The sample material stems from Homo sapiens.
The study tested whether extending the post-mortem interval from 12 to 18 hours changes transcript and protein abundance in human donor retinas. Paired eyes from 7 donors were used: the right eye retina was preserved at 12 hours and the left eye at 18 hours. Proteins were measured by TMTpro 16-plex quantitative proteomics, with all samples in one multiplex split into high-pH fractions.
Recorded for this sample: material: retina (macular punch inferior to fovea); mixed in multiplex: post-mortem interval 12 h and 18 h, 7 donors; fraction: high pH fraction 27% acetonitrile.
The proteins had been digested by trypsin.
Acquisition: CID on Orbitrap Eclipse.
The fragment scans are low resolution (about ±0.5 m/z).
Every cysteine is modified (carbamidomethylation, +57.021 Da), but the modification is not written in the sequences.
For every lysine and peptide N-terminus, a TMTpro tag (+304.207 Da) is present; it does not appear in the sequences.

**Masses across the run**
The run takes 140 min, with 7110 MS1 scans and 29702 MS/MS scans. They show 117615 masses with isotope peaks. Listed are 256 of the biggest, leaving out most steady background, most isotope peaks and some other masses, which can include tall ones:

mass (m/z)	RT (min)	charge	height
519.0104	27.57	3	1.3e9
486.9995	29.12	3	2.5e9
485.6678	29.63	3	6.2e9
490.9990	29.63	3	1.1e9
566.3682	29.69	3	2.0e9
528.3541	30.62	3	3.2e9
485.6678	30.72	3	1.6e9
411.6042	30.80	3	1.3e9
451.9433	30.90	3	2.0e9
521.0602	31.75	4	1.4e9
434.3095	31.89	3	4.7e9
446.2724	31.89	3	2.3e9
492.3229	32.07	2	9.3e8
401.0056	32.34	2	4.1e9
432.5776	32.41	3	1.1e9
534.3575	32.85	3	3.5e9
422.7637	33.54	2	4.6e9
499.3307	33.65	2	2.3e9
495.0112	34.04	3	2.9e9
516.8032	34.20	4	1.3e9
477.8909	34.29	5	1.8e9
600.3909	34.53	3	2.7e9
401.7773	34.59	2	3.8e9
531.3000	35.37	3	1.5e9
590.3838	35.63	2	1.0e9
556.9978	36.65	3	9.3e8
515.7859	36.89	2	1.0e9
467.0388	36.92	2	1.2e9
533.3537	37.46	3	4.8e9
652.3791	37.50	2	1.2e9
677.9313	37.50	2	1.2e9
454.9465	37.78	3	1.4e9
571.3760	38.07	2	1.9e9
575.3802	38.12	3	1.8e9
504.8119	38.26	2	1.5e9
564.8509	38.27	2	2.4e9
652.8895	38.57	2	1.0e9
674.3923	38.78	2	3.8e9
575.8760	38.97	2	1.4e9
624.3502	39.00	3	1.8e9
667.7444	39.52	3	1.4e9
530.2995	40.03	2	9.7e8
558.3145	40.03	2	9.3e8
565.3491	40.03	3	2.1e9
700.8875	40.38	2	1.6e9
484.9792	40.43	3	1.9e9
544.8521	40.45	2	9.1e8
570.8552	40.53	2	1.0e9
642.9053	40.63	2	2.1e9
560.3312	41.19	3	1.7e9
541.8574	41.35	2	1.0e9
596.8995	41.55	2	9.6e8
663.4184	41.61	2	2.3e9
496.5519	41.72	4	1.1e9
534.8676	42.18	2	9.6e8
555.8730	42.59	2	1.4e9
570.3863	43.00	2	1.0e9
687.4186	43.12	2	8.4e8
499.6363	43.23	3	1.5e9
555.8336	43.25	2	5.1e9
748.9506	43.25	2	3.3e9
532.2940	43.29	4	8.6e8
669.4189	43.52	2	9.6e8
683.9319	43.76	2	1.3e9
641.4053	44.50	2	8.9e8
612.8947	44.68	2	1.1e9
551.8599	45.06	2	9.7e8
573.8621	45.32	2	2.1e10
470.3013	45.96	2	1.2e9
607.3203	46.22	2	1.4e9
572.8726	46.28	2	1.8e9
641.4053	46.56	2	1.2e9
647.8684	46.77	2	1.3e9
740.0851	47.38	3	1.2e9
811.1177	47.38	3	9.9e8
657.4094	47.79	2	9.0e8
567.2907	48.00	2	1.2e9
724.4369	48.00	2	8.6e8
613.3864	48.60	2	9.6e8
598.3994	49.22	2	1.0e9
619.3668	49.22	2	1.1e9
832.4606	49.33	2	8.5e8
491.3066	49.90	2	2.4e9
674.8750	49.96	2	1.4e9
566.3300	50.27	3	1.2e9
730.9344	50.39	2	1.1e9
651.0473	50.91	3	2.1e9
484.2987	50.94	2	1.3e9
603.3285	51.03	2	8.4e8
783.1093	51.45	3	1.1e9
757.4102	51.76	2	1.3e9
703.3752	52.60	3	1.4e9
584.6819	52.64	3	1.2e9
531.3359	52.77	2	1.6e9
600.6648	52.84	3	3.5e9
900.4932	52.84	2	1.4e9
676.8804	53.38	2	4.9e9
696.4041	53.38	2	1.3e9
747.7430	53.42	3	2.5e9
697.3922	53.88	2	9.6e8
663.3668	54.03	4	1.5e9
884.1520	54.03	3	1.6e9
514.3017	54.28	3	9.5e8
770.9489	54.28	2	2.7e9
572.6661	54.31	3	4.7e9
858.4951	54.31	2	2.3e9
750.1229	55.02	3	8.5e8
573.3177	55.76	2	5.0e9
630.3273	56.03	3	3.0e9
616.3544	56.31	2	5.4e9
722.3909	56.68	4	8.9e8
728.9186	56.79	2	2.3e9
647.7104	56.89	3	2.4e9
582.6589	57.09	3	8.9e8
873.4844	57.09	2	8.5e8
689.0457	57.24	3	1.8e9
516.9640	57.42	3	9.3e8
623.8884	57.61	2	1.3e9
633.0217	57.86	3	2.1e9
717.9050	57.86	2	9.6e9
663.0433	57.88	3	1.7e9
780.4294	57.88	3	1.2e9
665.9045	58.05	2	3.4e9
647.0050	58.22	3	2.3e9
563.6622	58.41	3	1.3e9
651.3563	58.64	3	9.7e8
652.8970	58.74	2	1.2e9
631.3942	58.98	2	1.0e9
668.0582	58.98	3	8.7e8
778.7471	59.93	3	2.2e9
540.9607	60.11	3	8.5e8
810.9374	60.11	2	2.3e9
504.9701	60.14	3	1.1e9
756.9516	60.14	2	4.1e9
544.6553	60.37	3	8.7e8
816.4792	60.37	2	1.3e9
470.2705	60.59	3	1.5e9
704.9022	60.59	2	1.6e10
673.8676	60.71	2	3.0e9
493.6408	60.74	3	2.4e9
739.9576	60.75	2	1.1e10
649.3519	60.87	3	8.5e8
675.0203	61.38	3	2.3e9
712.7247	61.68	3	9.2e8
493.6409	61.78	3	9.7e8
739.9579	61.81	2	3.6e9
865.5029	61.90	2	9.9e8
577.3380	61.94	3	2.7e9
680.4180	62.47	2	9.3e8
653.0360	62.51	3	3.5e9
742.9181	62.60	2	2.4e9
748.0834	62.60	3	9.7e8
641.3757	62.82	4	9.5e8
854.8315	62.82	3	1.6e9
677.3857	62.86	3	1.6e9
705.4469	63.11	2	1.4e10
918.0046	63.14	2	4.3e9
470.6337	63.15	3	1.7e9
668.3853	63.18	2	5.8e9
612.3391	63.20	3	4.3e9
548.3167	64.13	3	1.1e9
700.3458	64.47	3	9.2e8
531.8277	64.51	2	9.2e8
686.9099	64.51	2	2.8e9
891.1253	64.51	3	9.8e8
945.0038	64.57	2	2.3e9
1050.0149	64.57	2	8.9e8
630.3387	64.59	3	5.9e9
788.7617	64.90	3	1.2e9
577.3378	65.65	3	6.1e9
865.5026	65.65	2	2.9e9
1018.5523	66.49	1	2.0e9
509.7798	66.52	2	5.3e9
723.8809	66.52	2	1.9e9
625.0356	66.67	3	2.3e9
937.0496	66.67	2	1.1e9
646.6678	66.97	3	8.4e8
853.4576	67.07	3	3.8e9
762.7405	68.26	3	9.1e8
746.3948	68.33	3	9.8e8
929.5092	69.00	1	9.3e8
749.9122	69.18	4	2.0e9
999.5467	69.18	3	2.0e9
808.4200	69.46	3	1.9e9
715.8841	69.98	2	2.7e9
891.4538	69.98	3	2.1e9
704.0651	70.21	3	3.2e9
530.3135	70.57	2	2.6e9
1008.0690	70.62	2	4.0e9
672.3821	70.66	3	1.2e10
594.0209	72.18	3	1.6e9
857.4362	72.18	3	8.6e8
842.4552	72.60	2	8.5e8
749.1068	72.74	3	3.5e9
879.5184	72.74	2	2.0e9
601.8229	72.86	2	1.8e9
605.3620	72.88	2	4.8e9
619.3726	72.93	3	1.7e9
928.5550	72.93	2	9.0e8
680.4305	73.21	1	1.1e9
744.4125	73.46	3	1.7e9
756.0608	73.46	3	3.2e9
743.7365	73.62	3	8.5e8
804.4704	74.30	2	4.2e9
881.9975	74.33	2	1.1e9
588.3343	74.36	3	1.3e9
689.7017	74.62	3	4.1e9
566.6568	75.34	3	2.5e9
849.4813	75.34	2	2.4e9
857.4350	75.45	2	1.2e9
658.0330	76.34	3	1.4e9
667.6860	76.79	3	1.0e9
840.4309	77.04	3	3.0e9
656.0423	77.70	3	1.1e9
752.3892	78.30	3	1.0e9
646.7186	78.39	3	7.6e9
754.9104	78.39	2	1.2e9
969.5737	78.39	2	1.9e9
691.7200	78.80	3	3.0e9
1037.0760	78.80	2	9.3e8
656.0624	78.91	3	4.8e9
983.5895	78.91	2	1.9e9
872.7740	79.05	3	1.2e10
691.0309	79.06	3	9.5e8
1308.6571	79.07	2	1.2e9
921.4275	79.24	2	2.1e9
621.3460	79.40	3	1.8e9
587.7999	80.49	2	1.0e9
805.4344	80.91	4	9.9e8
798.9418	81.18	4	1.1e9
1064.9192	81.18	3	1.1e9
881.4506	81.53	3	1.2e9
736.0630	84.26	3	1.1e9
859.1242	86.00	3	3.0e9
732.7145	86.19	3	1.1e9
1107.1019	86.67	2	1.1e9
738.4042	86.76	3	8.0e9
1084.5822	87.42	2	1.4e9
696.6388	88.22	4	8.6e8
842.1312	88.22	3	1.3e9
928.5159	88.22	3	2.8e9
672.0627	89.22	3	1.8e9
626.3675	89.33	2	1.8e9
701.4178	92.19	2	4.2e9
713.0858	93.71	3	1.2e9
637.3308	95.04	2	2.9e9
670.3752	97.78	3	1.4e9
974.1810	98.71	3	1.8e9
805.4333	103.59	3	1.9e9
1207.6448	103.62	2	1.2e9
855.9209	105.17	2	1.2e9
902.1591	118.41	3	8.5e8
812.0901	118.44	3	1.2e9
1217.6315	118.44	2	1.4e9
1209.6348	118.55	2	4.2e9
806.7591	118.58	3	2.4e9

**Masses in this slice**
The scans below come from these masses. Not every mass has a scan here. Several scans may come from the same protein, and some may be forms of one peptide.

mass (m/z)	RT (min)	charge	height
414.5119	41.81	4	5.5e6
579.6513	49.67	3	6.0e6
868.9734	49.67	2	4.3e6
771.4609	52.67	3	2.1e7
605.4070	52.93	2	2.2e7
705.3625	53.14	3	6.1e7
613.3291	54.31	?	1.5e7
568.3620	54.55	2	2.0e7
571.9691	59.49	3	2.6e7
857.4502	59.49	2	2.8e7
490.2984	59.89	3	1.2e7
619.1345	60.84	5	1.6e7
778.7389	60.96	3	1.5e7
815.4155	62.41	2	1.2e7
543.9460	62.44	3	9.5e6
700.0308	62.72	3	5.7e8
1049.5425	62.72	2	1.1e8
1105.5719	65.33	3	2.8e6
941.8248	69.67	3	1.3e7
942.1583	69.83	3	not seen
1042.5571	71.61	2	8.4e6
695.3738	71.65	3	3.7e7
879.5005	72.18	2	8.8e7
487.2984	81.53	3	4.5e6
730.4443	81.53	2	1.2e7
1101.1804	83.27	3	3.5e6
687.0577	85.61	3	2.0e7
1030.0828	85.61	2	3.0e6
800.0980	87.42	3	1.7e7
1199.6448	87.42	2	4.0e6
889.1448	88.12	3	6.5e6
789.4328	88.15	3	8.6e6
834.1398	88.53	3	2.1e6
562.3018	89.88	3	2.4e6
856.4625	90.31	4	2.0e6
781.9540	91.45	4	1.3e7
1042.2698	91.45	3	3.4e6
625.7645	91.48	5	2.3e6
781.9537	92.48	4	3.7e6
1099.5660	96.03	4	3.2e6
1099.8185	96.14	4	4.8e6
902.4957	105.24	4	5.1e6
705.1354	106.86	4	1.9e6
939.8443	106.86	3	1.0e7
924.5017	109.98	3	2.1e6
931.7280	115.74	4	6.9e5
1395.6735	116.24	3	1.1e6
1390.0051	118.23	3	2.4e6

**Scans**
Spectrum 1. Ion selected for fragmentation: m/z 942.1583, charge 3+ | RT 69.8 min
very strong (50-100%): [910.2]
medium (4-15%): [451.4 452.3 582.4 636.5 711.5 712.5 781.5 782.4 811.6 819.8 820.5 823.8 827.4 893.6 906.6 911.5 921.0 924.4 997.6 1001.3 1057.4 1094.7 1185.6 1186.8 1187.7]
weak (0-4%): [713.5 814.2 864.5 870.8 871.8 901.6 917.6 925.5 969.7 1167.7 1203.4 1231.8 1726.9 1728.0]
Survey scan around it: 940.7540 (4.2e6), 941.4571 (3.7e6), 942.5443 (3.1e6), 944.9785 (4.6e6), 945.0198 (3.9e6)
Peak labels: 451.4 y1 +K; 582.4 y2 +M; 711.5 y3 +E; 782.4 y4 +A; 781.5 b4; 997.6 b6 +SE; 1185.6 b8 +ST; 814.2 b13++; 1057.4 b18++; 1167.7 b8-H2O; 452.3 y1 iso1; 1186.8 b8 iso1
Candidate peptides: {"YSILSESTPGSLSGTEQAEMK as its M+1 isotope": "highly likely", "YSILSESTPGSLSGTEQ[+0.9840]AEMK": "less likely"}
From: Ankyrin-1 (ANK1, P16157)

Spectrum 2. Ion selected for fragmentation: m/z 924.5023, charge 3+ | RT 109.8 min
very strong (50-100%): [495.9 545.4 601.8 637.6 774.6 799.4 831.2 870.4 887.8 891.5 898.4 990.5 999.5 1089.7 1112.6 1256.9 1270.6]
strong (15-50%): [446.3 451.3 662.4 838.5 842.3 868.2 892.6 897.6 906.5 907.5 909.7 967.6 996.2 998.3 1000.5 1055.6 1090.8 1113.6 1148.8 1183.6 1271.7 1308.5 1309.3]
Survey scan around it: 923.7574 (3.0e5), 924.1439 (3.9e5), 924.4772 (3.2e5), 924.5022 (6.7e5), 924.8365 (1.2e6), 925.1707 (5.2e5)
Peak labels: 662.4 y5; 799.4 y6 +H; 870.4 y7 +A; 999.5 y8 +E; 1112.6 y9 +L; 1183.6 y10 +A; 1270.6 y11 +S; 842.3 y15++; 990.5 b6; 1089.7 b7 +V; 1055.6 b17++; 1148.8 b18++ +W; 891.5 y16++ or b5; 1000.5 y8 iso1; 1090.8 b7 iso1; 1113.6 y9 iso1; 1271.7 y11 iso1
Candidate peptides: {"LSQEEVVLADLSALEAHWSTLR": "almost certain"}
From: Microtubule-actin cross-linking factor 1, isoforms 1/2/3/4/5 (MACF1, Q9UPN3)

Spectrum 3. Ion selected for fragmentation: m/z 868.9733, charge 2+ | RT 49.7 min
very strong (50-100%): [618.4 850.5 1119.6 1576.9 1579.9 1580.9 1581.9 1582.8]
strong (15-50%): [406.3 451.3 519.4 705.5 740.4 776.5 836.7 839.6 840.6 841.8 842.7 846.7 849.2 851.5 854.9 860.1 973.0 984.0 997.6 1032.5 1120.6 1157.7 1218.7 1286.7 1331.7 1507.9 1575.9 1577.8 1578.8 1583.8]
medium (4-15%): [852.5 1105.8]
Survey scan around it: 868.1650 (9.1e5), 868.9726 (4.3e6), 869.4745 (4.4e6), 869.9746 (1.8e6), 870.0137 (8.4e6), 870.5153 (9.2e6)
Peak labels: 451.3 y1 +K; 740.4 y3 +CE; 1032.5 y5 +YE; 1119.6 y6 +S; 1218.7 y7 +V; 1331.7 y8 +L; 406.3 b1 +T; 519.4 b2 +L; 618.4 b3 +V; 705.5 b4 +S; 997.6 b6 +YE; 1157.7 b7 +C; 1286.7 b8 +E; 850.5 b5-H2O; 840.6 a5; 860.1 prec-H2O++; 1120.6 y6 iso1
Candidate peptides: {"TLVSYECEK": "almost certain"}
From: Putative nucleotidyltransferase MAB21L1 (MAB21L1, Q13394)

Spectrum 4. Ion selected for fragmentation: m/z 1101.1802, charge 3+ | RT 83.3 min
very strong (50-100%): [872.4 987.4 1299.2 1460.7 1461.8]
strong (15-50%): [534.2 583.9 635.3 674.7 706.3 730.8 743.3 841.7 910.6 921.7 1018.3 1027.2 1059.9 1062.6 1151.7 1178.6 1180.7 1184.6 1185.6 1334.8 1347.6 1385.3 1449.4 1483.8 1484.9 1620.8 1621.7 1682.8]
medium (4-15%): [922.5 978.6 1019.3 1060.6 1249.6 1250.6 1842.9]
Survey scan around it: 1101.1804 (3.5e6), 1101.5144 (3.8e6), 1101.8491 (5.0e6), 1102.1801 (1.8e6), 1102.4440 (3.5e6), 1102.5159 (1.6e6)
Peak labels: 534.2 y5; 635.3 y6 +T; 706.3 y7 +A; 1178.6 y11; 1249.6 y12 +A; 841.7 y16++; 921.7 y17++ +C; 1059.9 y19++ +YI; 1184.6 b8; 1460.7 b10 +YI; 1620.8 b11 +C; 1027.2 b15++; 1062.6 b16++ +A; 1347.6 b9 or y24++; 1185.6 b8 iso1; 1461.8 b10 iso1; 1621.7 b11 iso1
Candidate peptides: {"ESSNFDSIYICPSTFACAQLATGAACR": "highly likely"}
From: Protein deacetylase HDAC6 (HDAC6, Q9UBN7)

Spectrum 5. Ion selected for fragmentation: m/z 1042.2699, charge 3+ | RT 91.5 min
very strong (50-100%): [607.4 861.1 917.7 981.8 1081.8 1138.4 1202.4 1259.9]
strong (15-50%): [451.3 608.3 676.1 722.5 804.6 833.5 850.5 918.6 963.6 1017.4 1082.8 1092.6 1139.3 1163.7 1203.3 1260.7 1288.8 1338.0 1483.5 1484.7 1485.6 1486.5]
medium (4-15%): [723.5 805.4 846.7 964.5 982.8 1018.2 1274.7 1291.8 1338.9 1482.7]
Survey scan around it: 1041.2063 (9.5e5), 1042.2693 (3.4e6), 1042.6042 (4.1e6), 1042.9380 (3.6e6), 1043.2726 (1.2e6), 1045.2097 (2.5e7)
Peak labels: 451.3 y1 +K; 607.4 y3 +GV; 722.5 y4 +N[+0.9840]; 850.5 y5 +Q; 963.6 y6 +I; 1092.6 y7 +E; 1163.7 y8 +A; 1291.8 y9 +Q; 676.1 b6++; 804.6 b8++ +QE; 861.1 b9++ +L; 917.7 b10++ +I; 981.8 b11++ +Q; 1017.4 b12++ +A; 1081.8 b13++ +E; 1138.4 b14++ +I; 1202.4 b15++ +Q; 1259.9 b16++ +N[+0.9840]; 1338.0 b18++ +GV; 833.5 y5-NH3; 608.3 y3 iso1; 723.5 y4 iso1; 964.5 y6 iso1
Candidate peptides: {"EIEELKQELIQAEIQN[+0.9840]GVK": "almost certain"}
From: Aminoacyl tRNA synthase complex-interacting multifunctional protein 1 (AIMP1, Q12904)

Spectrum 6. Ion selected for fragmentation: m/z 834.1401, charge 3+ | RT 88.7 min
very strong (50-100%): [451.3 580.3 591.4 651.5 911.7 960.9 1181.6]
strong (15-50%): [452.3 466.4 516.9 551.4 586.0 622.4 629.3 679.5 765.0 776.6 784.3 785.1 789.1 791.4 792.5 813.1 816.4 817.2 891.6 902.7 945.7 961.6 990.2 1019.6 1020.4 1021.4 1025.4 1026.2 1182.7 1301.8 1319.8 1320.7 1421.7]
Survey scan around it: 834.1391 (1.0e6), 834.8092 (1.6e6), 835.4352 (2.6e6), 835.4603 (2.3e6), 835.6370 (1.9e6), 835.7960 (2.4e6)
Peak labels: 451.3 y1 +K; 580.3 y2 +E; 679.5 y3 +V; 1181.6 y7; 591.4 y7++; 466.4 b6++; 1319.8 b10; 911.7 b14++; 960.9 b15++ +V; 1025.4 b16++ +E; 776.6 y11-H2O++; 551.4 b8-H2O++; 1301.8 b10-H2O; 651.5 b10-H2O++; 902.7 b14-H2O++; 1182.7 y7 iso1; 1320.7 b10 iso1
Candidate peptides: {"GEIEVVTSSLPELYVEK": "highly likely"}
From: Periodic tryptophan protein 2 homolog (PWP2, Q15269)

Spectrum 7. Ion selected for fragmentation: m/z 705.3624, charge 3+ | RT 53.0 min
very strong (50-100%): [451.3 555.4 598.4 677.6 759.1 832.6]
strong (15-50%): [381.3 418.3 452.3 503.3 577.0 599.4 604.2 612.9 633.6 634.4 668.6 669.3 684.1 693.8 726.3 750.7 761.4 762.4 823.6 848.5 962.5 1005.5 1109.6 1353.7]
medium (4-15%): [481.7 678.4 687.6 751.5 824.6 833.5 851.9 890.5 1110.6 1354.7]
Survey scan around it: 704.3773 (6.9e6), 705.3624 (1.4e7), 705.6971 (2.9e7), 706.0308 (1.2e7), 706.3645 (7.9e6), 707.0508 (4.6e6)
Peak labels: 451.3 y1 +K; 598.4 y2 +M[+15.9949]; 761.4 y3 +Y; 381.3 y3++; 890.5 y4 +E; 1005.5 y5 +D; 503.3 y5++; 577.0 y6++ +F; 418.3 b1 +L; 848.5 b5; 962.5 b6 +N; 481.7 b6++; 1109.6 b7 +F; 555.4 b7++; 612.9 b8++ +D; 1353.7 b9 +E; 677.6 b9++; 759.1 b10++ +Y; 832.6 b11++ +M[+15.9949]; 668.6 b9-H2O++; 823.6 b11-H2O++; 452.3 y1 iso1; 599.4 y2 iso1; 762.4 y3 iso1; 1110.6 b7 iso1; 1354.7 b9 iso1
Candidate peptides: {"LTNSQNFDEYM[+15.9949]K": "almost certain"}
From: Fatty acid-binding protein, brain (FABP7, O15540)

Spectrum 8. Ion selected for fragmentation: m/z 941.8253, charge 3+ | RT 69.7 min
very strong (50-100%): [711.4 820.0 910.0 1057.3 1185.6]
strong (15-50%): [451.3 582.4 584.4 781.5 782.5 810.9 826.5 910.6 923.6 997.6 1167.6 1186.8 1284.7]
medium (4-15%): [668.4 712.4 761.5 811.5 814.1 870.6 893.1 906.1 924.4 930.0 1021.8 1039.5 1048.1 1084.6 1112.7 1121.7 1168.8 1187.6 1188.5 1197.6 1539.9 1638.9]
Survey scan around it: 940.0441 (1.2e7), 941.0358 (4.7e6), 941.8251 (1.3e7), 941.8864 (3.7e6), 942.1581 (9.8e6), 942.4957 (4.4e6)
Peak labels: 451.3 y1 +K; 582.4 y2 +M; 711.4 y3 +E; 782.5 y4 +A; 910.6 y5 +Q; 1039.5 y6 +E; 1197.6 y8 +GT; 1284.7 y9 +S; 1638.9 y13; 820.0 y13++; 870.6 y14++ +T; 668.4 b3 +YSI; 781.5 b4 +L; 997.6 b6 +SE; 1084.6 b7 +S; 1185.6 b8 +T; 1539.9 b12; 814.1 b13++ +S; 893.1 b15++ +GT; 1021.8 b17++ +EQ; 1057.3 b18++ +A; 1121.7 b19++ +E; 1167.6 b8-H2O; 761.5 b12-H2O++; 1048.1 b18-H2O++; 1112.7 b19-H2O++; 712.4 y3 iso1; 1168.8 b8-H2O iso1; 1186.8 b8 iso1
Candidate peptides: {"YSILSESTPGSLSGTEQAEMK": "almost certain"}
From: Ankyrin-1 (ANK1, P16157)

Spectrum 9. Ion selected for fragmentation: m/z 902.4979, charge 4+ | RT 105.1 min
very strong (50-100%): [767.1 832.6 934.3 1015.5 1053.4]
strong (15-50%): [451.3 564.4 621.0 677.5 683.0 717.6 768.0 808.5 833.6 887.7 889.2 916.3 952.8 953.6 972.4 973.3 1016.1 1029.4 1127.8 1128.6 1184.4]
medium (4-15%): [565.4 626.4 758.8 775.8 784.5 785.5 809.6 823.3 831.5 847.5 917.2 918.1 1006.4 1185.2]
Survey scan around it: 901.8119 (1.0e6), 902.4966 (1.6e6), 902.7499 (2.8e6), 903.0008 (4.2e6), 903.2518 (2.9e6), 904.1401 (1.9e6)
Peak labels: 451.3 y1 +K; 564.4 y2 +L; 808.5 y4 +DE; 621.0 y5++ +K; 677.5 y6++ +L; 887.7 y9++ +EQY; 916.3 y10++ +G; 972.4 y11++ +I; 1029.4 y12++ +L; 847.5 b5; 683.0 b9++; 775.8 b11++ +SV; 832.6 b12++ +L; 889.2 b13++ +I; 1127.8 b17++; 1184.4 b18++ +L; 767.1 b11-H2O++; 565.4 y2 iso1; 809.6 y4 iso1
Candidate peptides: {"EAQTLCDELSVLIGEQYLKDELK": "almost certain"}
From: Microtubule-actin cross-linking factor 1, isoforms 1/2/3/4/5 (MACF1, Q9UPN3)

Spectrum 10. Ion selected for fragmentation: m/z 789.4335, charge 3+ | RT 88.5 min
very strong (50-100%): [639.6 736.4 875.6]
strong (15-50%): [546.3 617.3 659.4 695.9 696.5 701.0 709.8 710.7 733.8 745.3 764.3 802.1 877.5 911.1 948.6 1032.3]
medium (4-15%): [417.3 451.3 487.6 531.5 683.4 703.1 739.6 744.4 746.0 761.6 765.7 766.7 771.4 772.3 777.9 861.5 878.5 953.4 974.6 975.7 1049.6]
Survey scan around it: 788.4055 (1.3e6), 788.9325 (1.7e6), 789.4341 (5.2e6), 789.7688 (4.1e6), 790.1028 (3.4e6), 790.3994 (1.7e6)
Peak labels: 417.3 y3 +IER; 546.3 y4 +E; 617.3 y5 +A; 764.3 y6 +F; 877.5 y7 +L; 948.6 y8 +A; 1049.6 y9 +T; 861.5 b5; 974.6 b6 +L; 659.4 b9++ +SQQ; 709.8 b10++ +T; 802.1 b12++ +AL; 875.6 b13++ +F; 911.1 b14++ +A; 975.7 b15++ +E; 1032.3 b16++ +I; 701.0 b10-H2O++; 736.4 b11-H2O++; 878.5 y7 iso1
Candidate peptides: {"VLSEQLSQQTALFAEIER": "almost certain"}
From: Microtubule-actin cross-linking factor 1, isoforms 1/2/3/4/5 (MACF1, Q9UPN3)

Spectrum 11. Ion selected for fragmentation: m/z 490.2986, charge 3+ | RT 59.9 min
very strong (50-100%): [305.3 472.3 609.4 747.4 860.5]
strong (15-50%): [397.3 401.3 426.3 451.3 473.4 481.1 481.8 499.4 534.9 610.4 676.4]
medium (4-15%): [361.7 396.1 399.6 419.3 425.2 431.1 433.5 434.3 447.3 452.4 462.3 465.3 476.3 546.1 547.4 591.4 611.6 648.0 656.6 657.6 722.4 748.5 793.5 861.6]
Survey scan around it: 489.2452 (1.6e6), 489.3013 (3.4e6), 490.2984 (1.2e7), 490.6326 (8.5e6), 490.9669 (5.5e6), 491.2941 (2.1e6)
Peak labels: 401.3 y3 +ILR; 472.3 y4 +A; 609.4 y5 +H; 305.3 y5++; 722.4 y6 +I; 361.7 y6++; 793.5 y7 +A; 397.3 y7++; 547.4 b2 +EI; 676.4 b3 +E; 747.4 b4 +A; 860.5 b5 +I; 499.4 b6++ +H; 534.9 b7++ +A; 591.4 b8++ +I; 648.0 b9++ +L; 473.4 y4 iso1; 610.4 y5 iso1; 748.5 b4 iso1; 861.6 b5 iso1
Candidate peptides: {"EIEAIHAILR": "almost certain"}
From: Thyroid receptor-interacting protein 11 (TRIP11, Q15643)

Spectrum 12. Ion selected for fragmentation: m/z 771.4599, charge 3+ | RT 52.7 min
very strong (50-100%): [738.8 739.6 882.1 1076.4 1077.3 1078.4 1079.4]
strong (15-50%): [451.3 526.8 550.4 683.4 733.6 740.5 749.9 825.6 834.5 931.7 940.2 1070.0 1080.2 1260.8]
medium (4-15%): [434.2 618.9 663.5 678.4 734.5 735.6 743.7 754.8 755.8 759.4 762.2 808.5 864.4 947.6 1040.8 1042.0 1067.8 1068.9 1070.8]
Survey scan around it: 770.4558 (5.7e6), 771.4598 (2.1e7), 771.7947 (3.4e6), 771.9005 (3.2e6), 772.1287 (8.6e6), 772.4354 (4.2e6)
Peak labels: 451.3 y1 +K; 550.4 y2 +V; 663.5 y3 +L; 834.5 y5 +GN; 947.6 y6 +I; 1260.8 y9 +PSE; 940.2 y12++ +GKE; 434.2 b1 +E; 526.8 b4++ +GKE; 618.9 b6++ +PS; 683.4 b7++ +E; 739.6 b8++ +I; 825.6 b10++ +GN; 882.1 b11++ +L; 931.7 b12++ +V; 759.4 b9-H2O++ or y4-H2O
Candidate peptides: {"EGKEPSEIGNLVK": "almost certain"}
From: Microtubule-actin cross-linking factor 1, isoforms 1/2/3/4/5 (MACF1, Q9UPN3)

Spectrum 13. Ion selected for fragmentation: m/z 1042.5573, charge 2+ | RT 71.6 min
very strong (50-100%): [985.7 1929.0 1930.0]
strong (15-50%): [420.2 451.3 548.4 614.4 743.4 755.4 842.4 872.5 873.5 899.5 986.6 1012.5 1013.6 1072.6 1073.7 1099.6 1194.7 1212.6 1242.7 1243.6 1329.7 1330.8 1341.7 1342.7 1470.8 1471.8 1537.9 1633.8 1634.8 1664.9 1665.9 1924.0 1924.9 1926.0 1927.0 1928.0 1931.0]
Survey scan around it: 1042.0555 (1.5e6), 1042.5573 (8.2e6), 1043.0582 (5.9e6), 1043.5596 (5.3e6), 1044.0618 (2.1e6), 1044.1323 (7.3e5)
Peak labels: 451.3 y1 +K; 614.4 y2 +Y; 743.4 y3 +E; 872.5 y4 +E; 985.7 y5 +L; 1072.6 y6 +S; 1242.7 y8 +GL; 1329.7 y9 +S; 1664.9 y12 +TSF; 420.2 b1 +D; 755.4 b4 +TSF; 842.4 b5 +S; 899.5 b6 +G; 1012.5 b7 +L; 1099.6 b8 +S; 1212.6 b9 +L; 1341.7 b10 +E; 1470.8 b11 +E; 1633.8 b12 +Y; 1194.7 b9-H2O; 873.5 y4 iso1; 986.6 y5 iso1; 1013.6 b7 iso1; 1073.7 y6 iso1; 1330.8 y9 iso1; 1342.7 b10 iso1; 1471.8 b11 iso1; 1665.9 y12 iso1
Candidate peptides: {"DTSFSGLSLEEYK": "almost certain"}
From: Ubiquinol-cytochrome c reductase complex assembly factor 2 (UQCC2, Q9BRT2)

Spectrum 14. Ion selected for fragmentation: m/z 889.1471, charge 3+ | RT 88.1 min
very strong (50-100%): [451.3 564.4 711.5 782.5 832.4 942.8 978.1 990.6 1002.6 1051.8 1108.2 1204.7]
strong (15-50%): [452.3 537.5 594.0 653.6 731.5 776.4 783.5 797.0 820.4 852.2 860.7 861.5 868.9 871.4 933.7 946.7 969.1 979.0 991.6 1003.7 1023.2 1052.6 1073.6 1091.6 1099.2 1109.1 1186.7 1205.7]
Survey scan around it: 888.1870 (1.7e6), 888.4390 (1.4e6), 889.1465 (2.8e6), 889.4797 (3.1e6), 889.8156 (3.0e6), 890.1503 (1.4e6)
Peak labels: 451.3 y1 +K; 564.4 y2 +I; 711.5 y3 +F; 782.5 y4 +A; 1002.6 y6 +GY; 537.5 y7++ +A; 731.5 y11++; 820.4 b5; 990.6 b7 +GL; 1091.6 b8 +T; 1204.7 b9 +I; 653.6 b10++ +T; 797.0 b13++ +DN[+0.9840]G; 832.4 b14++ +A; 942.8 b16++ +GY; 978.1 b17++ +A; 1051.8 b18++ +F; 1108.2 b19++ +I; 1186.7 b9-H2O; 852.2 b15-H2O++; 933.7 b16-H2O++; 969.1 b17-H2O++; 1099.2 b19-H2O++; 452.3 y1 iso1; 783.5 y4 iso1; 991.6 b7 iso1; 1003.7 y6 iso1; 1205.7 b9 iso1
Candidate peptides: {"SEDALGLTITDN[+0.9840]GAGYAFIK": "highly likely"}
From: PDZ domain-containing protein GIPC1 (GIPC1, O14908)

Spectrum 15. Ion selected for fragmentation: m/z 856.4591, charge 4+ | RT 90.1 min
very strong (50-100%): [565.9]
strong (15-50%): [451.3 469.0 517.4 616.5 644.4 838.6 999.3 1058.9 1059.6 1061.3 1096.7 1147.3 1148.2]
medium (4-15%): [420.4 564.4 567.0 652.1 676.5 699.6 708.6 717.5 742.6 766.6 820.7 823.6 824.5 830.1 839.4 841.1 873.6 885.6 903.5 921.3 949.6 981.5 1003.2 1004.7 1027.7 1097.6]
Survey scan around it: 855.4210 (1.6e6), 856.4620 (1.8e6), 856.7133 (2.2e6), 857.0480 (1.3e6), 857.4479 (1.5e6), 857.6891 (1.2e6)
Peak labels: 451.3 y1 +K; 742.6 y4 +PPP; 420.4 y5++ +P; 469.0 y6++ +P; 517.4 y7++ +P; 565.9 y8++ +P; 616.5 y9++ +T; 652.1 y10++ +A; 708.6 y11++ +I; 717.5 b4; 873.6 b6 +GV; 1004.7 b16++; 1061.3 b17++ +I; 1096.7 b18++ +A; 1147.3 b19++ +T
Candidate peptides: {"SVLLGVDLGSMDEEEEIATPPPPPPPK": "highly likely"}
From: Stress-induced-phosphoprotein 1 (STIP1, P31948)

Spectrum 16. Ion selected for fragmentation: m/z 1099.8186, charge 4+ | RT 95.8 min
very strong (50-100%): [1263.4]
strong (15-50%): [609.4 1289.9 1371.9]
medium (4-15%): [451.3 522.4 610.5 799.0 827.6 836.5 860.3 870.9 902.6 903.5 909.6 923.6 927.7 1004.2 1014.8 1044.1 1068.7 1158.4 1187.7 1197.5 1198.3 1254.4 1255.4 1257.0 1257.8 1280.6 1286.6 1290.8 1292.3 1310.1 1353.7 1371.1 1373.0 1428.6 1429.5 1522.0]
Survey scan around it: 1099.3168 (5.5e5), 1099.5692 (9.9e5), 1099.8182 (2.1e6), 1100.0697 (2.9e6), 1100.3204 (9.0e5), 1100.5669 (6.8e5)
Peak labels: 451.3 y1 +K; 522.4 y2 +A; 609.4 y3 +S; 836.5 y5 +NI; 923.6 y6 +S; 1353.7 y10; 909.6 y13++ +YDW; 903.5 b6; 1004.2 b12++; 1068.7 b13++ +E; 1197.5 b15++ +EE; 1254.4 b16++ +L; 1289.9 b17++ +A; 1371.1 b18++ +Y; 1522.0 b20++ +DW; 1263.4 b27+++; 610.5 y3 iso1
Candidate peptides: {"ATAELIWLNEKEEEELAYDWSDNNSNISAK as its M+1 isotope": "highly likely"}
From: Microtubule-actin cross-linking factor 1, isoforms 1/2/3/4/5 (MACF1, Q9UPN3)

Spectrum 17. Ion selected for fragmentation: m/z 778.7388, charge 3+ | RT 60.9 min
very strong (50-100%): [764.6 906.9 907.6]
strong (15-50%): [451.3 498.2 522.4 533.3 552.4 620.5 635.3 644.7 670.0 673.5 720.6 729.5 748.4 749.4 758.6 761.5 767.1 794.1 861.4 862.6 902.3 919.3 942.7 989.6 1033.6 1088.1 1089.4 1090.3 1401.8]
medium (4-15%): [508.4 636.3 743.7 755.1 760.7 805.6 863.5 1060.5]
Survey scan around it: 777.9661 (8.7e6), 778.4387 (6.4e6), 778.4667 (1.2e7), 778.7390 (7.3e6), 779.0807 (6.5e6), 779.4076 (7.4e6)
Peak labels: 498.2 y3 +CYR; 635.3 y4 +H; 748.4 y5 +L; 861.4 y6 +I; 989.6 y7 +Q; 1060.5 y8 +A; 644.7 y16+++; 533.3 b2 +VE; 729.5 b4 +PV; 1033.6 b7 +CSG; 673.5 b10++ +LQA; 794.1 b12++ +QI; 919.3 b14++ +LH; 636.3 y4 iso1; 749.4 y5 iso1
Candidate peptides: {"VEPVCSGLQAQILHCYR": "almost certain"}
From: MICOS complex subunit MIC25 (CHCHD6, Q9BRQ6)

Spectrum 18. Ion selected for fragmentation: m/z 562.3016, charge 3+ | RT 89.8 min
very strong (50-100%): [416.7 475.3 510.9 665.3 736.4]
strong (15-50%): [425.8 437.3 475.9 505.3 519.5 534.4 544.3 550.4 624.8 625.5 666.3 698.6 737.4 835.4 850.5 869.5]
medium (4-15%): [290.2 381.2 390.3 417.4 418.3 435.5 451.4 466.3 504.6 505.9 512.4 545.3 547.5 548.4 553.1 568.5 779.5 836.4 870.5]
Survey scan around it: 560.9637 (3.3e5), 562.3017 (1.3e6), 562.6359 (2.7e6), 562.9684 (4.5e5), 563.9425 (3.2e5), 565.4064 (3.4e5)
Peak labels: 290.2 y2 +DR; 437.3 y3 +F; 550.4 y4 +I; 665.3 y5 +D; 736.4 y6 +A; 835.4 y7 +V; 504.6 y9++ +TA; 779.5 b4; 850.5 b5 +A; 475.3 b6++ +V; 510.9 b7++ +A; 568.5 b8++ +D; 624.8 b9++ +I; 698.6 b10++ +F; 466.3 b6-H2O++; 390.3 a1; 519.5 a2; 418.3 b1 or y7++; 666.3 y5 iso1; 737.4 y6 iso1; 836.4 y7 iso1
Candidate peptides: {"LEMTAVADIFDR": "almost certain"}
From: Microtubule-actin cross-linking factor 1, isoforms 1/2/3/4/5 (MACF1, Q9UPN3)

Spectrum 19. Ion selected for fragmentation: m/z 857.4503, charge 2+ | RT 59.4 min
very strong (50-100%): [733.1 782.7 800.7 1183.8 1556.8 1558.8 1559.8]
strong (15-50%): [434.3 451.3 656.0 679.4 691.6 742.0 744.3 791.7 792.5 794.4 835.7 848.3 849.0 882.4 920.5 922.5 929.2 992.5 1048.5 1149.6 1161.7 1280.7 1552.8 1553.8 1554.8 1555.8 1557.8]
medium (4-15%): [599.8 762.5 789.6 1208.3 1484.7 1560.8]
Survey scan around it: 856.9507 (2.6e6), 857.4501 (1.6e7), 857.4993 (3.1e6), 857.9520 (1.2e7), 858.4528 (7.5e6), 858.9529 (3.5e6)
Peak labels: 794.4 y6; 922.5 y7 +Q; 1149.6 y9 +NI; 1280.7 y10 +M; 434.3 b1 +E; 679.4 b3 +MN; 920.5 b5 +IQ; 1048.5 b6 +Q; 1161.7 b7 +L; 848.3 prec-H2O++
Candidate peptides: {"EMNIQQLTNYR": "almost certain"}
From: Calretinin (CALB2, P22676)

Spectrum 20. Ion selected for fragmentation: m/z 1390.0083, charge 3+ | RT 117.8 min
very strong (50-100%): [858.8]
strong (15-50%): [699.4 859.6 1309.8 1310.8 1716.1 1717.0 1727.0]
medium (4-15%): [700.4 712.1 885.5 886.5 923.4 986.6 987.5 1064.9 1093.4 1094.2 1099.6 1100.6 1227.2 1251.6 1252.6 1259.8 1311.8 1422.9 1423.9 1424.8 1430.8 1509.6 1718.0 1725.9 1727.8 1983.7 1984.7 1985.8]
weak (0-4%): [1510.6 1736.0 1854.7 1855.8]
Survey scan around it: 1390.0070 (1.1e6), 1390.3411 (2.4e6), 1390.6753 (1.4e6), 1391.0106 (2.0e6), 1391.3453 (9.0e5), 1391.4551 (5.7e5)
Peak labels: 699.4 y6; 885.5 y7 +W; 986.6 y8 +T; 1099.6 y9 +L; 1309.8 y11 +PI; 1422.9 y12 +L; 712.1 y12++; 1716.1 y15 +PPV; 858.8 y15++; 1064.9 y18++ +PWE; 1093.4 y19++ +G; 923.4 b5; 1251.6 b8 +DNV; 1509.6 b10 +EE; 1854.7 b13 +SEE; 1983.7 b14 +E; 1227.2 b18++; 700.4 y6 iso1; 886.5 y7 iso1; 987.5 y8 iso1; 1100.6 y9 iso1; 1252.6 b8 iso1; 1310.8 y11 iso1; 1423.9 y12 iso1; 1510.6 b10 iso1; 1717.0 y15 iso1; 1855.8 b13 iso1; 1984.7 b14 iso1
Candidate peptides: {"DNMEEDNVEESEEEGPWEPPVLPILTWPVLQSR": "highly likely"}
From: Protein deacetylase HDAC6 (HDAC6, Q9UBN7)

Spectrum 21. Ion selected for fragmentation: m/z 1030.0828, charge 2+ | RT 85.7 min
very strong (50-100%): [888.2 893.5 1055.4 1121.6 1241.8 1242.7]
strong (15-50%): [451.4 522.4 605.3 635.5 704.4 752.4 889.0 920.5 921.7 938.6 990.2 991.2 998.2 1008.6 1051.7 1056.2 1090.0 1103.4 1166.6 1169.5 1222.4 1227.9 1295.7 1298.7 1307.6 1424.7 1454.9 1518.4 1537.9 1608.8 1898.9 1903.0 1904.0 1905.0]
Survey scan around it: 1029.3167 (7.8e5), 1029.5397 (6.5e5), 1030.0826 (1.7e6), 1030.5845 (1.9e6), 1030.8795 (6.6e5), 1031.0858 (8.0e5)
Peak labels: 451.4 y1 +K; 522.4 y2 +A; 635.5 y3 +I; 893.5 y5 +EE; 1008.6 y6 +D; 1121.6 y7 +L; 1307.6 y9 +SV; 1454.9 y10 +F; 605.3 b3 +NSV; 752.4 b4 +F; 938.6 b6 +SV; 1051.7 b7 +L; 1166.6 b8 +D; 1295.7 b9 +E; 1424.7 b10 +E; 1537.9 b11 +I; 1608.8 b12 +A; 920.5 b6-H2O; 921.7 b6-H2O iso1
Candidate peptides: {"NSVFSVLDEEIAK": "almost certain"}
From: Microtubule-actin cross-linking factor 1, isoforms 1/2/3/4/5 (MACF1, Q9UPN3)

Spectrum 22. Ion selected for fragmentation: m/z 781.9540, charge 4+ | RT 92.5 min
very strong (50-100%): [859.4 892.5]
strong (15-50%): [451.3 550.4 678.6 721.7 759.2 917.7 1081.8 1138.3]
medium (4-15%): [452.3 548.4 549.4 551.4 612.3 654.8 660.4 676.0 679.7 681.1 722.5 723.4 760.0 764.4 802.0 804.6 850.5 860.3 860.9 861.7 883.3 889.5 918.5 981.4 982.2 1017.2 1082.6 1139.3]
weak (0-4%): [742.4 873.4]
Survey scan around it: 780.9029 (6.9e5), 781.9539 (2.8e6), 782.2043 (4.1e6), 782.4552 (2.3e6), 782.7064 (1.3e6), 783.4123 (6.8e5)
Same neutral mass as scan 5, at another charge. Shared peaks include that scan's b8++, b9++, b10++, b12++, b13++, b14++, y1 and y5.
Peak labels: 451.3 y1 +K; 550.4 y2 +V; 850.5 y5 +QN[+0.9840]G; 676.0 b6++; 804.6 b8++ +QE; 860.9 b9++ +L; 917.7 b10++ +I; 1017.2 b12++ +QA; 1081.8 b13++ +E; 1138.3 b14++ +I; 452.3 y1 iso1; 551.4 y2 iso1
Candidate peptides: {"EIEELKQELIQAEIQN[+0.9840]GVK": "highly likely"}
From: Aminoacyl tRNA synthase complex-interacting multifunctional protein 1 (AIMP1, Q12904)

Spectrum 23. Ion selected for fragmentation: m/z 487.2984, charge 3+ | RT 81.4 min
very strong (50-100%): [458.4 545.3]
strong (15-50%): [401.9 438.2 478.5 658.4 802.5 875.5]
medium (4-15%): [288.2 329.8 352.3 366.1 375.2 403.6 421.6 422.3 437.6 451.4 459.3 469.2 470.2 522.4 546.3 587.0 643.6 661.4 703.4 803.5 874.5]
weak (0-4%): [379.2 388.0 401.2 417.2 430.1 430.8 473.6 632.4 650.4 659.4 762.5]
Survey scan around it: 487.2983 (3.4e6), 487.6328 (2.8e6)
Peak labels: 288.2 y2 +IR; 417.2 y3 +E; 545.3 y5 +GA; 658.4 y6 +L; 329.8 y6++; 379.2 y7++ +V; 632.4 b3 +LVD; 703.4 b4 +A; 802.5 b5 +V; 401.9 b5++; 458.4 b6++ +L; 587.0 b9++ +GAE; 643.6 b10++ +I; 546.3 y5 iso1; 659.4 y6 iso1; 803.5 b5 iso1
Candidate peptides: {"LVDAVLGAEIR": "almost certain"}
From: Protein deacetylase HDAC6 (HDAC6, Q9UBN7)

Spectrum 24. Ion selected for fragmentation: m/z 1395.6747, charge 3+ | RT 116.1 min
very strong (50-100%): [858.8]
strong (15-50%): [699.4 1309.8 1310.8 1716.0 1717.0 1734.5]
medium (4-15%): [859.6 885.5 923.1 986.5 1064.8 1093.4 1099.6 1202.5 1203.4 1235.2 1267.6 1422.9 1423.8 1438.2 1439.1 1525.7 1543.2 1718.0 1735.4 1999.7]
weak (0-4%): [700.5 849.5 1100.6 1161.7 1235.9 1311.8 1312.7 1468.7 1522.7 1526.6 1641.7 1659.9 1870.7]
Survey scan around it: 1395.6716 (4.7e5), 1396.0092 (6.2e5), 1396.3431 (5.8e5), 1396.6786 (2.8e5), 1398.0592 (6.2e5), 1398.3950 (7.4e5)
Peak labels: 699.4 y6; 885.5 y7 +W; 986.5 y8 +T; 1099.6 y9 +L; 1309.8 y11 +PI; 1422.9 y12 +L; 1716.0 y15 +PPV; 858.8 y15++; 923.1 y16++ +E; 1064.8 y18++ +PW; 1093.4 y19++ +G; 1267.6 b8; 1525.7 b10 +EE; 1870.7 b13 +SEE; 1999.7 b14 +E; 1235.2 b18++; 1438.2 b22++; 1543.2 b24++ +PI; 1161.7 b17-H2O++; 1734.5 b27-H2O++; 700.5 y6 iso1; 1100.6 y9 iso1; 1310.8 y11 iso1; 1423.8 y12 iso1; 1526.6 b10 iso1; 1717.0 y15 iso1
Candidate peptides: {"DNM[+15.9949]EEDNVEESEEEGPWEPPVLPILTWPVLQSR as its M+1 isotope": "highly likely"}
From: Protein deacetylase HDAC6 (HDAC6, Q9UBN7)

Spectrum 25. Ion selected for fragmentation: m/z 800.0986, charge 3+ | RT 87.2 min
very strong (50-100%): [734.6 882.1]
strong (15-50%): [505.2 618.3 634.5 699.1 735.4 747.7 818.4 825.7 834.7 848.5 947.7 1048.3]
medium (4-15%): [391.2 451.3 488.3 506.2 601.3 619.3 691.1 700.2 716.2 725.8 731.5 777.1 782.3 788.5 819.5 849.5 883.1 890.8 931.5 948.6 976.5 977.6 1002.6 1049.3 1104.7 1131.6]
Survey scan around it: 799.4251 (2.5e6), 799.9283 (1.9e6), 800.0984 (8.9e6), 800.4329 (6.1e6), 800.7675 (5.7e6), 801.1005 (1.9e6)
Peak labels: 391.2 y3 +SER; 505.2 y4 +N; 618.3 y5 +L; 731.5 y6 +L; 818.4 y7 +S; 931.5 y8 +I; 1002.6 y9 +A; 1131.6 y10 +E; 848.5 b5; 976.5 b6 +Q; 1104.7 b7 +Q; 634.5 b8++ +Y; 699.1 b9++ +E; 734.6 b10++ +A; 834.7 b12++ +IS; 947.7 b14++ +LL; 1048.3 b16++ +NS; 488.3 y4-NH3; 601.3 y5-NH3; 825.7 b12-H2O++; 882.1 b13-H2O++; 506.2 y4 iso1; 619.3 y5 iso1; 819.5 y7 iso1; 849.5 b5 iso1; 977.6 b6 iso1
Candidate peptides: {"TESLIQQYEAISLLNSER": "almost certain"}
From: Microtubule-actin cross-linking factor 1, isoforms 1/2/3/4/5 (MACF1, Q9UPN3)

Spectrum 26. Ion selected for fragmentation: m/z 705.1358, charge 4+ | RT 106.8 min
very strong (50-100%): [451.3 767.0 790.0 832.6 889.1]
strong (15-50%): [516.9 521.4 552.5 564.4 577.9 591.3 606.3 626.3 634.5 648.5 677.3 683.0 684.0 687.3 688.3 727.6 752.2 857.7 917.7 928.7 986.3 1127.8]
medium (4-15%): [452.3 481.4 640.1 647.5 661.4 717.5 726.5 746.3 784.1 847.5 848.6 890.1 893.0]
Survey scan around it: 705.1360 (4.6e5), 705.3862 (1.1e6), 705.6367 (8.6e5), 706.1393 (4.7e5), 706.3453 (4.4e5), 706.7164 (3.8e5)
Relative to scan 9, the neutral mass is about 789.45 Da lighter. The peaks in common include scan 9's b5, b9++, b12++, b13++, b17++, y1 and y2. Moved by the same mass, divided by the ion's charge: scan 9's y10++ to 521.4 (y6++ here), y11++ to 577.9 (y7++ here), y12++ to 634.5 (y8++ here).
Peak labels: 451.3 y1 +K; 564.4 y2 +L; 521.4 y6++; 577.9 y7++ +I; 634.5 y8++ +L; 784.1 y11++ +LSV; 848.6 y12++ +E; 986.3 y14++ +CD; 847.5 b5; 683.0 b9++; 726.5 b10++ +S; 832.6 b12++ +VL; 889.1 b13++ +I; 917.7 b14++ +G; 1127.8 b17++ +EQY; 767.0 b11-H2O++; 717.5 b10-H2O++ or b4-NH3; 727.6 y3 or y10++; 452.3 y1 iso1
Candidate peptides: {"EAQTLCDELSVLIGEQYLK": "almost certain"}
From: Microtubule-actin cross-linking factor 1, isoforms 1/2/3/4/5 (MACF1, Q9UPN3)

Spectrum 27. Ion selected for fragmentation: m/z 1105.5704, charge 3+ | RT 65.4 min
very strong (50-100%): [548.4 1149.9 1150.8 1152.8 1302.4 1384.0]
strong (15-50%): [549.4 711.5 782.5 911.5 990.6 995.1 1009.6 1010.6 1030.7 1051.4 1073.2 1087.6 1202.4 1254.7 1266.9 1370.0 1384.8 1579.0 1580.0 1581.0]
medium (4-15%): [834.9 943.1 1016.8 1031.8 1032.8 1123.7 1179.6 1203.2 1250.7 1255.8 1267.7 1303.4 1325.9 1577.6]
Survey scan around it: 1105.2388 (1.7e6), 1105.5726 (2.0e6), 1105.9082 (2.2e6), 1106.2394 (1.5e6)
Peak labels: 548.4 y2 +PK; 711.5 y3 +Y; 782.5 y4 +A; 911.5 y5 +E; 1010.6 y6 +V; 1123.7 y7 +I; 1254.7 y8 +M; 1325.9 y9 +A; 1009.6 b7; 1179.6 b9 +VA; 1250.7 b10 +A; 995.1 b18++; 1030.7 b19++ +A; 1152.8 b21++ +MI; 1202.4 b22++ +V; 1266.9 b23++ +E; 1302.4 b24++ +A; 1384.0 y24++ or b25++; 549.4 y2 iso1; 1255.8 y8 iso1
Candidate peptides: {"EGGQYGLVAACAAGGQGHAMIVEAYPK as its M+1 isotope": "highly likely"}
From: Trifunctional enzyme subunit beta, mitochondrial (HADHB, P55084)

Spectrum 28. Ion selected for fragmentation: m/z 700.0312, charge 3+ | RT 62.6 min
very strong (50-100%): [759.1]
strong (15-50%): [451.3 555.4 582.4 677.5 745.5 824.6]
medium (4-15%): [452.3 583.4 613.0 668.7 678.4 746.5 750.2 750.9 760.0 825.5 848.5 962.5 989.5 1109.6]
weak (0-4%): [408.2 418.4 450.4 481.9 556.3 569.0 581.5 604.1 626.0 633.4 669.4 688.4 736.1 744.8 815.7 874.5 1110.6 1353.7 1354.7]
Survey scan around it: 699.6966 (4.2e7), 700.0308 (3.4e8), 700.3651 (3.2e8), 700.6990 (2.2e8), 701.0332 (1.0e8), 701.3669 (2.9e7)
Compared with scan 7, the neutral mass is about 15.99 Da lighter. The peaks in common include scan 7's b6++, b7, b7++, b8++, b9, b9++, b10++ and y1. Moved by the same mass, divided by the ion's charge: scan 7's b11++ to 824.6, y2 to 582.4, y3 to 745.5, y4 to 874.5, y5 to 989.5.
Peak labels: 451.3 y1 +K; 582.4 y2 +M; 745.5 y3 +Y; 874.5 y4 +E; 989.5 y5 +D; 569.0 y6++ +F; 626.0 y7++ +N; 418.4 b1 +L; 633.4 b3 +TN; 848.5 b5 +SQ; 962.5 b6 +N; 481.9 b6++; 1109.6 b7 +F; 555.4 b7++; 613.0 b8++ +D; 1353.7 b9 +E; 677.5 b9++; 759.1 b10++ +Y; 824.6 b11++ +M; 668.7 b9-H2O++; 750.2 b10-H2O++; 452.3 y1 iso1; 583.4 y2 iso1; 746.5 y3 iso1; 1110.6 b7 iso1; 1354.7 b9 iso1
Candidate peptides: {"LTNSQNFDEYMK": "almost certain"}
From: Fatty acid-binding protein, brain (FABP7, O15540)

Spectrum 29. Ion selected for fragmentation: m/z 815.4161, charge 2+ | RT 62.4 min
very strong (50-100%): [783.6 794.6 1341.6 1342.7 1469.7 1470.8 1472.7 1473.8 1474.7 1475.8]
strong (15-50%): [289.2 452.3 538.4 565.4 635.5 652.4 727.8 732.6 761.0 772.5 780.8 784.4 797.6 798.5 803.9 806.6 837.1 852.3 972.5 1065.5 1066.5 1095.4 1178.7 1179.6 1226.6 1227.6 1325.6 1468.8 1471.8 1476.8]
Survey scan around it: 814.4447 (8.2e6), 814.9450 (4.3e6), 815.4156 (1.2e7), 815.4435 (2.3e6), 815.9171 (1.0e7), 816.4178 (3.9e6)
Peak labels: 289.2 y2 +NR; 1065.5 y9; 1178.7 y10 +I; 452.3 b1 +F; 565.4 b2 +I; 652.4 b3 +S; 1226.6 b8; 1341.6 b9 +D; 806.6 prec-H2O++; 1066.5 y9 iso1; 1179.6 y10 iso1; 1227.6 b8 iso1
Candidate peptides: {"FISSLNEMDNR": "almost certain"}
From: Putative nucleotidyltransferase MAB21L1 (MAB21L1, Q13394)

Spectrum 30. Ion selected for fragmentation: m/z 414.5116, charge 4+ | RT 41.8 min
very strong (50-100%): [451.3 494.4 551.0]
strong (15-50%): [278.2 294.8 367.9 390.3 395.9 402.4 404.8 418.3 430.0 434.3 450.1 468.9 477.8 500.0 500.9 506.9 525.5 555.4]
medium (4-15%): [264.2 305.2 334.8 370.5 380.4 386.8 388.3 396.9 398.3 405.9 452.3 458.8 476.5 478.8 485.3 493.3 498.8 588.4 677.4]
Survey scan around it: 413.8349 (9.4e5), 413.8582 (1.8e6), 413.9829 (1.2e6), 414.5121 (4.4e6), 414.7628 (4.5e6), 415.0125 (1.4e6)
Peak labels: 451.3 y1 +K; 588.4 y2 +H; 458.8 y5++ +QSL; 494.4 y6++ +A; 551.0 y7++ +L; 418.3 b1 +I; 555.4 b2 +H; 278.2 b2++; 334.8 b3++ +L; 370.5 b4++ +A; 477.8 b6++ +QS; 390.3 a1; 434.3 b5++ or y1-NH3; 452.3 y1 iso1
Candidate peptides: {"IHLAQSLHK": "almost certain"}
From: Exportin-2 (CSE1L, P55060)

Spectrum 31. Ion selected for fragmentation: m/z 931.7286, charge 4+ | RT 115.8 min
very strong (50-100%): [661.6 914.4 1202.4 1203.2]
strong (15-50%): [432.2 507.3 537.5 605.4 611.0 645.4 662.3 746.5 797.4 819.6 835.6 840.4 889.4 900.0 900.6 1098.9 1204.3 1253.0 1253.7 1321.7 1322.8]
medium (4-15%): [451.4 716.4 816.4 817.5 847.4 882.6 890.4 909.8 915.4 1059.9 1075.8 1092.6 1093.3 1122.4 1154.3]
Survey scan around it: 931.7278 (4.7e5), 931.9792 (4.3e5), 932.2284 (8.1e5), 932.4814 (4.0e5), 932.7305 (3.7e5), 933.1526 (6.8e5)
Peak labels: 432.2 y3 +AWR; 645.4 y6 +GGV; 889.4 y8 +DE; 1202.4 y22++; 1253.0 y23++ +T; 605.4 b3 +AQT; 1321.7 b9; 661.6 b9++; 797.4 b5-H2O; 890.4 y8 iso1; 1322.8 b9 iso1
Candidate peptides: {"AQTPIEEFTPTPAFPALQYLESVDEGGVAWR": "highly likely"}
From: SH3 and multiple ankyrin repeat domains protein 1 (SHANK1, Q9Y566)

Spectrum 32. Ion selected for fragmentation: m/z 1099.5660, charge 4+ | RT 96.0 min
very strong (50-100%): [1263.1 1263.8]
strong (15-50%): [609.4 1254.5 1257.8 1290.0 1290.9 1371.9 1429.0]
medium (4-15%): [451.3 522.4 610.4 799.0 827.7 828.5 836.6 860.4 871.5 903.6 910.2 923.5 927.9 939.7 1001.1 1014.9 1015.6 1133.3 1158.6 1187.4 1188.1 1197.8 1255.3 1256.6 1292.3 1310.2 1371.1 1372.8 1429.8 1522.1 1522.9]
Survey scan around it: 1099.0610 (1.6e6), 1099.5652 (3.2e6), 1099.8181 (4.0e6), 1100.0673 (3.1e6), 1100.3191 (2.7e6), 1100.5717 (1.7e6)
Peak labels: 451.3 y1 +K; 522.4 y2 +A; 609.4 y3 +S; 836.6 y5 +NI; 923.5 y6 +S; 903.6 b6; 939.7 b11++; 1133.3 b14++ +EEE; 1197.8 b15++ +E; 1254.5 b16++ +L; 1290.0 b17++ +A; 1371.1 b18++ +Y; 1429.0 b19++ +D; 1522.1 b20++ +W; 610.4 y3 iso1
Candidate peptides: {"ATAELIWLNEKEEEELAYDWSDNNSNISAK": "highly likely"}
From: Microtubule-actin cross-linking factor 1, isoforms 1/2/3/4/5 (MACF1, Q9UPN3)

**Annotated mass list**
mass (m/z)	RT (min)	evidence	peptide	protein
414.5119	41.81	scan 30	IHLAQSLHK	CSE1L
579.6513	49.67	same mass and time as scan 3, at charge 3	TLVSYECEK	MAB21L1
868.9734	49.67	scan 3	TLVSYECEK	MAB21L1
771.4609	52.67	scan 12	EGKEPSEIGNLVK	MACF1
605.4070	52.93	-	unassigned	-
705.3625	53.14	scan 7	LTNSQNFDEYM[+15.9949]K	FABP7
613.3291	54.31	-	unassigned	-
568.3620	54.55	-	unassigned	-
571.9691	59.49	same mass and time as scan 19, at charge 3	EMNIQQLTNYR	CALB2
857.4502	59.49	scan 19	EMNIQQLTNYR	CALB2
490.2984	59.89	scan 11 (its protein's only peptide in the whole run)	EIEAIHAILR	TRIP11 (rests on one peptide)
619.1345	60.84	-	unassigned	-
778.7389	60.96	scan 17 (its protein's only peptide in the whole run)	VEPVCSGLQAQILHCYR	CHCHD6 (rests on one peptide)
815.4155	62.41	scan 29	FISSLNEMDNR	MAB21L1
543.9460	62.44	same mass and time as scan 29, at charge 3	FISSLNEMDNR	MAB21L1
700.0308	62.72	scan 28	LTNSQNFDEYMK	FABP7
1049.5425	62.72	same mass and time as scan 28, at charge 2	LTNSQNFDEYMK	FABP7
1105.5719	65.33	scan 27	EGGQYGLVAACAAGGQGHAMIVEAYPK as its M+1 isotope	HADHB
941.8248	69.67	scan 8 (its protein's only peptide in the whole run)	YSILSESTPGSLSGTEQAEMK	ANK1 (rests on one peptide)
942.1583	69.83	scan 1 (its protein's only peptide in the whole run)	YSILSESTPGSLSGTEQAEMK as its M+1 isotope	ANK1 (rests on one peptide)
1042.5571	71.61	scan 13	DTSFSGLSLEEYK	UQCC2
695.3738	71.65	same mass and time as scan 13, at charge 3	DTSFSGLSLEEYK	UQCC2
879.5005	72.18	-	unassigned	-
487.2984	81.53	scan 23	LVDAVLGAEIR	HDAC6
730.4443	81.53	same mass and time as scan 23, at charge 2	LVDAVLGAEIR	HDAC6
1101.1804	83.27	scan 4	ESSNFDSIYICPSTFACAQLATGAACR	HDAC6
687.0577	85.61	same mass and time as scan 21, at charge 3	NSVFSVLDEEIAK	MACF1
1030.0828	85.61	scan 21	NSVFSVLDEEIAK	MACF1
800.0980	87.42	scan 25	TESLIQQYEAISLLNSER	MACF1
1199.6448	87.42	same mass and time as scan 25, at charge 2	TESLIQQYEAISLLNSER	MACF1
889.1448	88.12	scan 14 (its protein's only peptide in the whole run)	SEDALGLTITDN[+0.9840]GAGYAFIK	GIPC1 (rests on one peptide)
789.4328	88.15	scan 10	VLSEQLSQQTALFAEIER	MACF1
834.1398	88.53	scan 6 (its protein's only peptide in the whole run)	GEIEVVTSSLPELYVEK	PWP2 (rests on one peptide)
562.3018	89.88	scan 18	LEMTAVADIFDR	MACF1
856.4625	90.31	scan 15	SVLLGVDLGSMDEEEEIATPPPPPPPK	STIP1
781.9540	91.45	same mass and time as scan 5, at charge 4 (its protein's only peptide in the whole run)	EIEELKQELIQAEIQN[+0.9840]GVK	AIMP1 (rests on one peptide)
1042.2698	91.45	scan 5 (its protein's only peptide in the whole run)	EIEELKQELIQAEIQN[+0.9840]GVK	AIMP1 (rests on one peptide)
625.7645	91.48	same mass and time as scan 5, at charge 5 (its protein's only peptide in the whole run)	EIEELKQELIQAEIQN[+0.9840]GVK	AIMP1 (rests on one peptide)
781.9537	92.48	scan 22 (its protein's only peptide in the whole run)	EIEELKQELIQAEIQN[+0.9840]GVK	AIMP1 (rests on one peptide)
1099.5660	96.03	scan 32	ATAELIWLNEKEEEELAYDWSDNNSNISAK	MACF1
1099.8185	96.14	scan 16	ATAELIWLNEKEEEELAYDWSDNNSNISAK as its M+1 isotope	MACF1
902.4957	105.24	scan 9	EAQTLCDELSVLIGEQYLKDELK	MACF1
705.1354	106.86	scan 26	EAQTLCDELSVLIGEQYLK	MACF1
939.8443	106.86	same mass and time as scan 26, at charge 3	EAQTLCDELSVLIGEQYLK	MACF1
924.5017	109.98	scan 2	LSQEEVVLADLSALEAHWSTLR	MACF1
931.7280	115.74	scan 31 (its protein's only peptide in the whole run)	AQTPIEEFTPTPAFPALQYLESVDEGGVAWR	SHANK1 (rests on one peptide)
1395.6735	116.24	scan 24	DNM[+15.9949]EEDNVEESEEEGPWEPPVLPILTWPVLQSR as its M+1 isotope	HDAC6
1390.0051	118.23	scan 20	DNMEEDNVEESEEEGPWEPPVLPILTWPVLQSR	HDAC6

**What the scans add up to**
- Scans 2, 9, 10, 12, 16, 18, 21, 25, 26 and 32: 9 peptides of Microtubule-actin cross-linking factor 1, isoforms 1/2/3/4/5 (MACF1, Q9UPN3). These scans cover residues 689-718, 1180-1201, 1211-1223, 1311-1328, 3958-3970, 4747-4769, 5754-5771 and 7080-7091 of its 7388 residues.
- Scans 3 and 29: 2 peptides of Putative nucleotidyltransferase MAB21L1 (MAB21L1, Q13394). These scans cover residues 52-62 and 276-284 of its 359 residues.
- Scans 4, 20, 23 and 24: 3 peptides of Protein deacetylase HDAC6 (HDAC6, Q9UBN7). These scans cover residues 194-204, 448-480 and 562-588 of its 1215 residues.